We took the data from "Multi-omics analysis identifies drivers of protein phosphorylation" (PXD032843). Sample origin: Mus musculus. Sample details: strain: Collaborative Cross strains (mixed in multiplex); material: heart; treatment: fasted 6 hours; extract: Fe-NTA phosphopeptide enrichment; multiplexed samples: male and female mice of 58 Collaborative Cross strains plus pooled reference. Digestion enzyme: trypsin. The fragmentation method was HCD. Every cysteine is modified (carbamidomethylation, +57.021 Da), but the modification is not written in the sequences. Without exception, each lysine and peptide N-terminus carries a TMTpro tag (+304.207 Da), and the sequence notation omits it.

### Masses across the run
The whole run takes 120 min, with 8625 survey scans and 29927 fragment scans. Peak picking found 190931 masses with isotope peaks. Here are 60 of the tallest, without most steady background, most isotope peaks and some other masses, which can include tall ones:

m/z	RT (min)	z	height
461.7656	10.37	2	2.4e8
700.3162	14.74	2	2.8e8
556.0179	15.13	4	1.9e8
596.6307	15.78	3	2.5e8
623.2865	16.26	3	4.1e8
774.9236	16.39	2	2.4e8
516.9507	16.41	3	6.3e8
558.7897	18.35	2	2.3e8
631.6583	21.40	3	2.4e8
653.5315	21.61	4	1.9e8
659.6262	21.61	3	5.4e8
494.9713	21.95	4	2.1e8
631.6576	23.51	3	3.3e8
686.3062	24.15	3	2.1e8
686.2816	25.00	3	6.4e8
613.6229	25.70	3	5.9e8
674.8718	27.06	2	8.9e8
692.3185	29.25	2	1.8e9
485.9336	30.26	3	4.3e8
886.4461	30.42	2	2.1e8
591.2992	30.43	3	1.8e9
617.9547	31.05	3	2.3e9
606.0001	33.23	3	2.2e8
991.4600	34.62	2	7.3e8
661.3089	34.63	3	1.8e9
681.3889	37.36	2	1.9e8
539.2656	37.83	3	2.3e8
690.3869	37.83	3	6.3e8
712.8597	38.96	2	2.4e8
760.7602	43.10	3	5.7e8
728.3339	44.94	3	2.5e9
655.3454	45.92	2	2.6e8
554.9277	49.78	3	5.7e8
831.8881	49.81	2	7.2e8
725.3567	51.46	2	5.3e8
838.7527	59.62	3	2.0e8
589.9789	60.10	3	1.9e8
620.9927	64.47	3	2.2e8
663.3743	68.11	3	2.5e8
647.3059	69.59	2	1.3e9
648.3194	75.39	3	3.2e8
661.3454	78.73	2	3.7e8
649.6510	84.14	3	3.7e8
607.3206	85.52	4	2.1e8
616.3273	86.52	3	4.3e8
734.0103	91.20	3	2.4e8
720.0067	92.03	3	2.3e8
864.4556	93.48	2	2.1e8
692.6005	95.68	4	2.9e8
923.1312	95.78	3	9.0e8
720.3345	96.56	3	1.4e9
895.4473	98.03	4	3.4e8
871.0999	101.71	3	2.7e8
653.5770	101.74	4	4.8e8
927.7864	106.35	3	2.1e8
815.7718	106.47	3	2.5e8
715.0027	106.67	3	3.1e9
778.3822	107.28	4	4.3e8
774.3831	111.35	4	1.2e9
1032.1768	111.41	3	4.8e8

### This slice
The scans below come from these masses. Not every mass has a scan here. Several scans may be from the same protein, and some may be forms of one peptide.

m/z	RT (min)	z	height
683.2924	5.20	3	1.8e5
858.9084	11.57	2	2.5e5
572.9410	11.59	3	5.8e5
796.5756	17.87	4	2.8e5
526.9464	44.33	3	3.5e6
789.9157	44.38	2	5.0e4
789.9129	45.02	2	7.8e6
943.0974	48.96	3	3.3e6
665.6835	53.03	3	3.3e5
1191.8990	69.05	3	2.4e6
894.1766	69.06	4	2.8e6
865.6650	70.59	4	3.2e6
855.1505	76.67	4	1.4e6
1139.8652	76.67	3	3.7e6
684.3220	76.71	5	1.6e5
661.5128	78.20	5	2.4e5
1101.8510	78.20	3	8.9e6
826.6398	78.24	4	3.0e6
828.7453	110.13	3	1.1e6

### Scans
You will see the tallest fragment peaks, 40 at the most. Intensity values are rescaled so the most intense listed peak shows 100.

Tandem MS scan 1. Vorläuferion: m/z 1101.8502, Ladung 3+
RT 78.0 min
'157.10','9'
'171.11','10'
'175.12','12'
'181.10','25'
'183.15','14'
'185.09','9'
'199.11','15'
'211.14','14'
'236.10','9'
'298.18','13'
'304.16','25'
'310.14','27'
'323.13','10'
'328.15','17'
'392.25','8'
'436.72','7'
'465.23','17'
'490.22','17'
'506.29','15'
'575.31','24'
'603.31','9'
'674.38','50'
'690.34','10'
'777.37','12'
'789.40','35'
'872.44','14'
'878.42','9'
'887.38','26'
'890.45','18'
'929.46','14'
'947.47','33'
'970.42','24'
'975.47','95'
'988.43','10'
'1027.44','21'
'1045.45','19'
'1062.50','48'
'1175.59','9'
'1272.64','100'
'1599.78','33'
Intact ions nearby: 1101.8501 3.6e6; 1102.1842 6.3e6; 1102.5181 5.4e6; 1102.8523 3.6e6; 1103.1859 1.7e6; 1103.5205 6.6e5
Best hit: SNS(ph)VDTGPSSSLSTPTEPLSPTSSLGEER (0.99)
Peak assignments: 175.12 y(1), 304.16 y(2), 490.22 y(4), 603.31 y(5), 690.34 y(6), 777.37 y(7), 878.42 y(8), 975.47 y(9), 1062.50 y(10), 1175.59 y(11), 1272.64 y(12), 1599.78 y(15), 392.25 b(1), 506.29 b(2), 887.38 b(5), 988.43 b(6), 1045.45 b(7), 575.31 b(3)-H3PO4, 674.38 b(4)-H3PO4, 789.40 b(5)-H3PO4, 890.45 b(6)-H3PO4, 970.42 b(6)-H2O, 947.47 b(7)-H3PO4, 1027.44 b(7)-H2O, 157.10 int(PS-CO), 171.11 int(LG), 181.10 int(TP-H2O), 183.15 int(PL-CO), 185.09 int(PS), 199.11 int(TP), 211.14 int(PL), 298.18 int(PLS), 310.14 int(PTE-H2O), 328.15 int(PTE)

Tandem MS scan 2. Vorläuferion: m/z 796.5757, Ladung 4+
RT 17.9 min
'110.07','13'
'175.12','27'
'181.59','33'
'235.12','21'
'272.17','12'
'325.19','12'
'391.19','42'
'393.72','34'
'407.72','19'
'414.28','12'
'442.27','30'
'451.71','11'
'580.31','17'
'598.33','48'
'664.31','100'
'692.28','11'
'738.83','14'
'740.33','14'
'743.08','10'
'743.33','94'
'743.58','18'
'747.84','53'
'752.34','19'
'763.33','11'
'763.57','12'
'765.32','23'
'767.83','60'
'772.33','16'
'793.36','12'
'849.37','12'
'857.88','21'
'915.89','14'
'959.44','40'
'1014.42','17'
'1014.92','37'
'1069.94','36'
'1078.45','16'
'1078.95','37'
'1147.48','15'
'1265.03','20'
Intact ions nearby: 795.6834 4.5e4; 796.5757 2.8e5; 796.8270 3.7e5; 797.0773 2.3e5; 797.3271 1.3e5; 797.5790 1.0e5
Best hit: HSS(ph)PHQS(ph)EDEEEPRDGPLGEDSER (0.60); else HS(ph)SPHQS(ph)EDEEEPRDGPLGEDSER (0.40)
Same sequence; the site is what is uncertain.
Peak assignments under the best match: 175.12 y(1), 391.19 y(3), 692.28 y(6), 451.71 y(8)^2, 959.44 y(9), 664.31 y(12)^2, 857.88 y(15)^2, 442.27 b(1), 793.36 b(4), 849.37 y(15)-NH3^2, 1014.42 y(18)-H3PO4^2, 1078.45 y(19)-H3PO4^2, 598.33 b(3)-H3PO4, 414.28 a(1), 110.07 imm H, 1014.92 y(18)-H3PO4^2 isotope, 1078.95 y(19)-H3PO4^2 isotope

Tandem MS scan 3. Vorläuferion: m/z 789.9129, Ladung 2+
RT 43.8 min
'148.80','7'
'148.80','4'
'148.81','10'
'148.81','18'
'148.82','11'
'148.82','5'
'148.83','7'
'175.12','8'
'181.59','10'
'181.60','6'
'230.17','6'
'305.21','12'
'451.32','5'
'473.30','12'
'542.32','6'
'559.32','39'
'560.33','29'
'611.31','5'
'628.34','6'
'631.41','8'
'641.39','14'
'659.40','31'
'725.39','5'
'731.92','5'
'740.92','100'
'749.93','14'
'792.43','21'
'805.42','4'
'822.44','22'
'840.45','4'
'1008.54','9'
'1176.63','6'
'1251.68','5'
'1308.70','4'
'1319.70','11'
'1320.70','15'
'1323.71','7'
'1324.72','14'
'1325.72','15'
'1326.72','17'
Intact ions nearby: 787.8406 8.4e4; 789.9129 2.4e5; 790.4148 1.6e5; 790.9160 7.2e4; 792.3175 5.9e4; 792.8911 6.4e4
Best hit: PASVPPS(ph)PSLSR (0.98)
Peak assignments: 175.12 y(1), 559.32 y(5), 473.30 b(2), 560.33 b(3), 659.40 b(4), 628.34 y(6)-H3PO4, 725.39 y(7)-H3PO4, 822.44 y(8)-H3PO4, 1008.54 y(10)-H3PO4, 542.32 b(3)-H2O, 641.39 b(4)-H2O, 631.41 a(4), 740.92 p-H3PO4^2, 305.21 whole tag

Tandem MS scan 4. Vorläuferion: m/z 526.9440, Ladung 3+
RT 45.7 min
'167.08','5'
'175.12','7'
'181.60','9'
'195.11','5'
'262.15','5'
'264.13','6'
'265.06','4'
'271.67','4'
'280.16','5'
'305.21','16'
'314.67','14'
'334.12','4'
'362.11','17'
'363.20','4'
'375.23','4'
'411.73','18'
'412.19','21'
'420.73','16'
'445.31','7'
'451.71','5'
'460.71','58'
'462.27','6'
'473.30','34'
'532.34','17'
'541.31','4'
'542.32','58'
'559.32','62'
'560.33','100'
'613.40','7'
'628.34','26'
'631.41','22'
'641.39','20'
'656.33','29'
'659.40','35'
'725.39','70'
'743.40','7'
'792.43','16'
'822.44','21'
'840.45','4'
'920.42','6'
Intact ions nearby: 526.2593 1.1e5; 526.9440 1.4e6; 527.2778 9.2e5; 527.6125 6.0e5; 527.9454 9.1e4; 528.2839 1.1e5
The same neutral mass as scan 3, in a different charge state, but 2 min later. The peaks in common include that scan's b(2), b(3), b(4), y(1) and y(5).
Best hit: PASVPPS(ph)PSLSR (0.99)
Peak assignments: 175.12 y(1), 262.15 y(2), 375.23 y(3), 462.27 y(4), 559.32 y(5), 280.16 y(5)^2, 412.19 y(7)^2, 920.42 y(8), 460.71 y(8)^2, 473.30 b(2), 560.33 b(3), 659.40 b(4), 541.31 y(5)-H2O, 628.34 y(6)-H3PO4, 314.67 y(6)-H3PO4^2, 725.39 y(7)-H3PO4, 363.20 y(7)-H3PO4^2, 822.44 y(8)-H3PO4, 411.73 y(8)-H3PO4^2, 451.71 y(8)-H2O^2, 542.32 b(3)-H2O, 641.39 b(4)-H2O, 445.31 a(2), 532.34 a(3), 631.41 a(4), 195.11 int(PP), 265.06 int(PS(ph)), 362.11 int(PPS(ph)), 305.21 whole tag

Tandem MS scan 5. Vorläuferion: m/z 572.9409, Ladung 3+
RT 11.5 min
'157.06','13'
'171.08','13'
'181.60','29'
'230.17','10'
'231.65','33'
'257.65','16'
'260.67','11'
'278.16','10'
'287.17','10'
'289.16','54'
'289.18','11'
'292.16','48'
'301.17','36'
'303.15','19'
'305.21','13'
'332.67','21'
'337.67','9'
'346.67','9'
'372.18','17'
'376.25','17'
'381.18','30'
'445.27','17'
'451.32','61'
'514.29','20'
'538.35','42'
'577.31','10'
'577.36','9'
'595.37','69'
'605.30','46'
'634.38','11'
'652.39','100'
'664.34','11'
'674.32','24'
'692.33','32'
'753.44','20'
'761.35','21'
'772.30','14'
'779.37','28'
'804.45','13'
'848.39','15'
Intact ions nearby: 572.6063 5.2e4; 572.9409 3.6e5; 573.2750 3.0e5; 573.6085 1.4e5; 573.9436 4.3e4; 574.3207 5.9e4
Best hit: AS(ph)CSSSTGGSK (0.99)
Peak assignments: 451.32 y(1), 538.35 y(2), 595.37 y(3), 652.39 y(4), 753.44 y(5), 376.25 b(1), 260.67 y(2)-H2O^2, 577.36 y(3)-H2O, 289.18 y(3)-H2O^2, 634.38 y(4)-H2O, 445.27 b(2)-H3PO4, 605.30 b(3)-H3PO4, 692.33 b(4)-H3PO4, 772.30 b(4)-H2O, 779.37 b(5)-H3PO4, 305.21 whole tag

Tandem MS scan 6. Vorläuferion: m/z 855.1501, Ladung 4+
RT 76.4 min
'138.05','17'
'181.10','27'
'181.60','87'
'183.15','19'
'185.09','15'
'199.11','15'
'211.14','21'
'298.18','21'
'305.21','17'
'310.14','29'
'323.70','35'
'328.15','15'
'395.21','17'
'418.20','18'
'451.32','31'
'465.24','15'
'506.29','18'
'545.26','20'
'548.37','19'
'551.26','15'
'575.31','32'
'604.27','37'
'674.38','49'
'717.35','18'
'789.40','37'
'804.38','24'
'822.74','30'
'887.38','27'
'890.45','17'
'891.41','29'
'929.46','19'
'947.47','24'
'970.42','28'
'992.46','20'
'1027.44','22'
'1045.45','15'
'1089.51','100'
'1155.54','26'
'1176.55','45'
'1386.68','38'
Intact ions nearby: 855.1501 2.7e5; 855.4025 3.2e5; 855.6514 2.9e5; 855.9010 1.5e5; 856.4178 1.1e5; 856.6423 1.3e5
Against scan 1, the neutral mass is about 114.04 Da heavier. The peaks in common include that scan's b(2), b(5) and b(7). Moved by the same mass: that scan's y(2) to 418.20 (y(3) here), y(4) to 604.27 (y(5) here), y(5) to 717.35 (y(6) here), y(6) to 804.38 (y(7) here), y(7) to 891.41 (y(8) here).
Best hit: SNS(ph)VDTGPSSSLSTPTEPLSPTSSLGEERN (0.95)
Peak assignments: 418.20 y(3), 604.27 y(5), 717.35 y(6), 804.38 y(7), 891.41 y(8), 992.46 y(9), 1089.51 y(10), 545.26 y(10)^2, 1176.55 y(11), 1386.68 y(13), 506.29 b(2), 887.38 b(5), 1045.45 b(7), 575.31 b(3)-H3PO4, 674.38 b(4)-H3PO4, 789.40 b(5)-H3PO4, 890.45 b(6)-H3PO4, 970.42 b(6)-H2O, 947.47 b(7)-H3PO4, 1027.44 b(7)-H2O, 181.10 int(TP-H2O), 183.15 int(PL-CO), 185.09 int(PS), 199.11 int(TP), 211.14 int(PL), 298.18 int(PLS), 310.14 int(PTE-H2O), 328.15 int(PTE), 305.21 whole tag

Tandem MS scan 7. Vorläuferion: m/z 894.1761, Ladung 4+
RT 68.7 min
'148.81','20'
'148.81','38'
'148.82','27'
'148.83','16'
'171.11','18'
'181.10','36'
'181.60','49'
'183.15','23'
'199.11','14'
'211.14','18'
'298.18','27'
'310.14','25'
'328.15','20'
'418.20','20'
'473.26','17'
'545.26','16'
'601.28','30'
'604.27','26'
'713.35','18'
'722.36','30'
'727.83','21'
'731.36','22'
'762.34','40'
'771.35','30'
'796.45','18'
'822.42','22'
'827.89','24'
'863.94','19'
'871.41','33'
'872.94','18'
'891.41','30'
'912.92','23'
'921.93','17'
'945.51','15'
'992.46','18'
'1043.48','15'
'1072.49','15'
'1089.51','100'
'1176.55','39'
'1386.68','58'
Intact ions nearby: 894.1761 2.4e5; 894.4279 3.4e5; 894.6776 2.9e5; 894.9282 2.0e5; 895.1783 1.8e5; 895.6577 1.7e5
Against scan 6, the neutral mass is about 156.10 Da heavier. The peaks in common include scan 6's y(3), y(5), y(8), y(9), y(10), y(10)^2, y(11) and y(13). Shifted by that mass: that scan's b(5) to 1043.48 (b(6) here).
Best hit: RSNS(ph)VDTGPSSSLSTPTEPLSPTSSLGEERN (0.50); else RS(ph)NSVDTGPSSSLSTPTEPLSPTSSLGEERN (0.40)
Same sequence; the site is what is uncertain.
Peak assignments under the best match: 418.20 y(3), 604.27 y(5), 891.41 y(8), 992.46 y(9), 1089.51 y(10), 545.26 y(10)^2, 1176.55 y(11), 1386.68 y(13), 1043.48 b(6), 601.28 b(8)^2, 1072.49 y(10)-NH3, 945.51 b(6)-H3PO4, 473.26 b(6)-H3PO4^2, 727.83 b(11)-H2O^2, 731.36 b(12)-H3PO4^2, 771.35 b(12)-H2O^2, 827.89 b(13)-H2O^2, 871.41 b(14)-H2O^2, 921.93 b(15)-H2O^2, 171.11 int(LG), 181.10 int(TP-H2O), 183.15 int(PL-CO), 199.11 int(TP), 211.14 int(PL), 298.18 int(PLS), 310.14 int(PTE-H2O), 328.15 int(PTE)

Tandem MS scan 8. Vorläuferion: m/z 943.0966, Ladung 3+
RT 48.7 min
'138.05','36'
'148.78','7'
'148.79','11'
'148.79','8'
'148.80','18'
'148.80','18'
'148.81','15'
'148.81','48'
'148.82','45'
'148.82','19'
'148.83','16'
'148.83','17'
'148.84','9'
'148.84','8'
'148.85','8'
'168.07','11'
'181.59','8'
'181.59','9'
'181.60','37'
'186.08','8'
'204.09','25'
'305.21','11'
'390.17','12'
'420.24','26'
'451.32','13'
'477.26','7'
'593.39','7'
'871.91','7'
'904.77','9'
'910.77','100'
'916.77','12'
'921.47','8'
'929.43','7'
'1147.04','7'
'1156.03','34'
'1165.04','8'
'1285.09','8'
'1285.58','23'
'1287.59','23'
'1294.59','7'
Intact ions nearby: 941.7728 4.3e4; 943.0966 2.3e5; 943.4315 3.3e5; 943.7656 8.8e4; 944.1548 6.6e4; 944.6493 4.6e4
Best hit: DGPLGEDSERY(ph)DEEEEAAK (0.35); else DGPLGEDS(ph)ERYDEEEEAAK (0.25)
Same sequence; the site is what is uncertain.
Peak assignments under the best match: 451.32 y(1), 593.39 y(3), 420.24 b(1), 477.26 b(2), 305.21 whole tag

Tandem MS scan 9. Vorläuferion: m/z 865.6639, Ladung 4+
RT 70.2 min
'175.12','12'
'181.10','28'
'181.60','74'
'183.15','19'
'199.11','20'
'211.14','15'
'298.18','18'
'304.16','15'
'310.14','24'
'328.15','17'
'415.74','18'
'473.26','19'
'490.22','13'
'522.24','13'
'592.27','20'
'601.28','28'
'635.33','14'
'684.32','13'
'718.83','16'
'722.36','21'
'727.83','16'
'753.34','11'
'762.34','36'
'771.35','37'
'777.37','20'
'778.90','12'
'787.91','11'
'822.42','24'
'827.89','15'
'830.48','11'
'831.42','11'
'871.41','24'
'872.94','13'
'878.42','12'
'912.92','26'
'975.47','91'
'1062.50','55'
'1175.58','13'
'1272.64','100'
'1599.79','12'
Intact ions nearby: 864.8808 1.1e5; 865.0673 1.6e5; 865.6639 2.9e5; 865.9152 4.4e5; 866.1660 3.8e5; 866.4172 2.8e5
Relative to scan 1, the neutral mass is about 156.10 Da heavier. Shared peaks include scan 1's y(4), y(7), y(8), y(9), y(10), y(11), y(12) and y(15).
Best hit: RSNS(ph)VDTGPSSSLSTPTEPLSPTSSLGEER (0.60); else RS(ph)NSVDTGPSSSLSTPTEPLSPTSSLGEER (0.40)
Same sequence; the site is what is uncertain.
Peak assignments under the best match: 175.12 y(1), 304.16 y(2), 490.22 y(4), 777.37 y(7), 878.42 y(8), 975.47 y(9), 1062.50 y(10), 1175.58 y(11), 1272.64 y(12), 1599.79 y(15), 522.24 b(6)^2, 601.28 b(8)^2, 830.48 b(5)-H3PO4, 415.74 b(5)-H3PO4^2, 473.26 b(6)-H3PO4^2, 592.27 b(8)-H2O^2, 684.32 b(10)-H2O^2, 727.83 b(11)-H2O^2, 771.35 b(12)-H2O^2, 787.91 b(13)-H3PO4^2, 827.89 b(13)-H2O^2, 831.42 b(14)-H3PO4^2, 871.41 b(14)-H2O^2, 181.10 int(TP-H2O), 183.15 int(PL-CO), 199.11 int(TP), 211.14 int(PL), 298.18 int(PLS), 310.14 int(PTE-H2O), 328.15 int(PTE)

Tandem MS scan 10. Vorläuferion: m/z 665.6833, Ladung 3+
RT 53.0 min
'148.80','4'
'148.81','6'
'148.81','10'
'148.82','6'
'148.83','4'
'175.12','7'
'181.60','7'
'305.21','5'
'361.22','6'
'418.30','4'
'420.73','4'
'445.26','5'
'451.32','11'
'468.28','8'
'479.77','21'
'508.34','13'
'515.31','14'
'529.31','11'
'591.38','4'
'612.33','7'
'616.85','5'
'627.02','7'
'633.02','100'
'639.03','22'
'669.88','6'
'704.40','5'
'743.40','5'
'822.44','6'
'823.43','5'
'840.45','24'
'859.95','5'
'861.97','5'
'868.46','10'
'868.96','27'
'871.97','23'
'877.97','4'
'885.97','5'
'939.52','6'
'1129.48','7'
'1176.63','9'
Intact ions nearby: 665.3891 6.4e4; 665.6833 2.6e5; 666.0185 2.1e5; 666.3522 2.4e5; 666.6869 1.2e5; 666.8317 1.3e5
Best hit: YPRPAS(ph)VPPSPSLSR (0.99)
Peak assignments: 175.12 y(1), 743.40 y(7), 840.45 y(8), 420.73 y(8)^2, 939.52 y(9), 468.28 b(1), 361.22 b(3)^2, 445.26 b(5)^2, 822.44 y(8)-H2O, 823.43 y(8)-NH3, 1176.63 y(12)-H3PO4, 704.40 b(3)-NH3, 479.77 b(6)-H3PO4^2, 529.31 b(7)-H3PO4^2, 669.88 b(10)-H3PO4^2, 633.02 p-H3PO4^3, 305.21 whole tag

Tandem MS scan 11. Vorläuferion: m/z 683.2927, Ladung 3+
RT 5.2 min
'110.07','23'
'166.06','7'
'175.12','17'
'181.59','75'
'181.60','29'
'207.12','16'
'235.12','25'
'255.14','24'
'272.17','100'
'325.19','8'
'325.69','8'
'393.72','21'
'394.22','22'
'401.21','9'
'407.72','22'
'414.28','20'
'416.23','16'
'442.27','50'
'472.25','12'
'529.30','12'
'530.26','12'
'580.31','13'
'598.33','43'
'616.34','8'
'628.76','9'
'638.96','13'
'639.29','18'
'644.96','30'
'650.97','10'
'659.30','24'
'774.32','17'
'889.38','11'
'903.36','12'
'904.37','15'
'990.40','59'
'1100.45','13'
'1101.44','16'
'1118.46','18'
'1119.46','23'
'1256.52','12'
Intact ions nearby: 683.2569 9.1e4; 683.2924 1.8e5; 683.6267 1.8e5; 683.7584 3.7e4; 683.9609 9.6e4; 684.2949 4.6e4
Best hit: HSS(ph)PHQSEDEEEPR (0.99)
Peak assignments: 175.12 y(1), 272.17 y(2), 401.21 y(3), 530.26 y(4), 659.30 y(5), 774.32 y(6), 903.36 y(7), 990.40 y(8), 1118.46 y(9), 442.27 b(1), 529.30 b(2), 255.14 y(2)-NH3, 1100.45 y(9)-H2O, 1101.44 y(9)-NH3, 598.33 b(3)-H3PO4, 414.28 a(1), 207.12 int(PH-CO), 235.12 int(PH), 110.07 imm H, 1119.46 y(9) isotope

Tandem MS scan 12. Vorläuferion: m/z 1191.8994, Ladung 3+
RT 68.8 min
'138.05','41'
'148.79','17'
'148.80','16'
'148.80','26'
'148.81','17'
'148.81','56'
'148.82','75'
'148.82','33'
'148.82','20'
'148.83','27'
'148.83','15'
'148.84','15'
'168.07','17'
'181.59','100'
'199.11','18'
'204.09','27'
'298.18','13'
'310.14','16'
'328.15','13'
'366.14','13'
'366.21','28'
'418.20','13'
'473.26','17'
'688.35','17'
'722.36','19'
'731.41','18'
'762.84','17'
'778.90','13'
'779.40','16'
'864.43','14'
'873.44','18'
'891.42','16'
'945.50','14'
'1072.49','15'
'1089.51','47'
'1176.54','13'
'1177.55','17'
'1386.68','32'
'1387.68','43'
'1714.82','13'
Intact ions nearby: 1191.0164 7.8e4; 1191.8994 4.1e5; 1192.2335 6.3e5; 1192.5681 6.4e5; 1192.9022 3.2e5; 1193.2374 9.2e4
Best hit: RSNS(ph)VDTGPSSSLSTPTEPLSPTSSLGEERN (0.40); else RS(ph)NSVDTGPSSSLSTPTEPLSPTSSLGEERN (0.20)
Same sequence; the site is what is uncertain.
Peak assignments under the best match: 418.20 y(3), 891.42 y(8), 1089.51 y(10), 1176.54 y(11), 1386.68 y(13), 1072.49 y(10)-NH3, 731.41 b(4)-H3PO4, 366.21 b(4)-H3PO4^2, 945.50 b(6)-H3PO4, 473.26 b(6)-H3PO4^2, 298.18 int(PLS), 310.14 int(PTE-H2O), 328.15 int(PTE), 1177.55 y(11) isotope, 1387.68 y(13) isotope

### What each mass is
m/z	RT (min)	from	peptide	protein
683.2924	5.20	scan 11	HSS(ph)PHQSEDEEEPR	Gys1
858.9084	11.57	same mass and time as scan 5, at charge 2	AS(ph)CSSSTGGSK	Gys1
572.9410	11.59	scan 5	AS(ph)CSSSTGGSK	Gys1
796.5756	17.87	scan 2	HSS(ph)PHQS(ph)EDEEEPRDGPLGEDSER (site uncertain)	Gys1
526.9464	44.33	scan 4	PASVPPS(ph)PSLSR	Gys1
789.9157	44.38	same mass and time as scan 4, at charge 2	PASVPPS(ph)PSLSR	Gys1
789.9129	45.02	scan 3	PASVPPS(ph)PSLSR	Gys1
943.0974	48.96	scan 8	DGPLGEDSERY(ph)DEEEEAAK (only a guess)	Gys1, if the peptide is right
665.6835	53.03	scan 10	YPRPAS(ph)VPPSPSLSR	Gys1
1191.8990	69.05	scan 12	RSNS(ph)VDTGPSSSLSTPTEPLSPTSSLGEERN (only a guess)	Gys1, if the peptide is right
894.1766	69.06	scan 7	RSNS(ph)VDTGPSSSLSTPTEPLSPTSSLGEERN (site uncertain)	Gys1
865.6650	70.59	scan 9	RSNS(ph)VDTGPSSSLSTPTEPLSPTSSLGEER (site uncertain)	Gys1
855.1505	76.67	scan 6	SNS(ph)VDTGPSSSLSTPTEPLSPTSSLGEERN	Gys1
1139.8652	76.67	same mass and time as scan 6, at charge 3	SNS(ph)VDTGPSSSLSTPTEPLSPTSSLGEERN	Gys1
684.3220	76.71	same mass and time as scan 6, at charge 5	SNS(ph)VDTGPSSSLSTPTEPLSPTSSLGEERN	Gys1
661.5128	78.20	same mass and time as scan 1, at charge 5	SNS(ph)VDTGPSSSLSTPTEPLSPTSSLGEER	Gys1
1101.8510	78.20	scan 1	SNS(ph)VDTGPSSSLSTPTEPLSPTSSLGEER	Gys1
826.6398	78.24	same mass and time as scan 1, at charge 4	SNS(ph)VDTGPSSSLSTPTEPLSPTSSLGEER	Gys1
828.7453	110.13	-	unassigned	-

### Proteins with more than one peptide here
- Scans 1, 2, 3, 4, 5, 6, 7, 9, 10 and 11: 9 peptides of Glycogen [starch] synthase, muscle (Gys1, Q9Z1E4). These scans cover residues 636-674 and 697-738 of its 738 residues. Scans 8 and 12 may belong here too.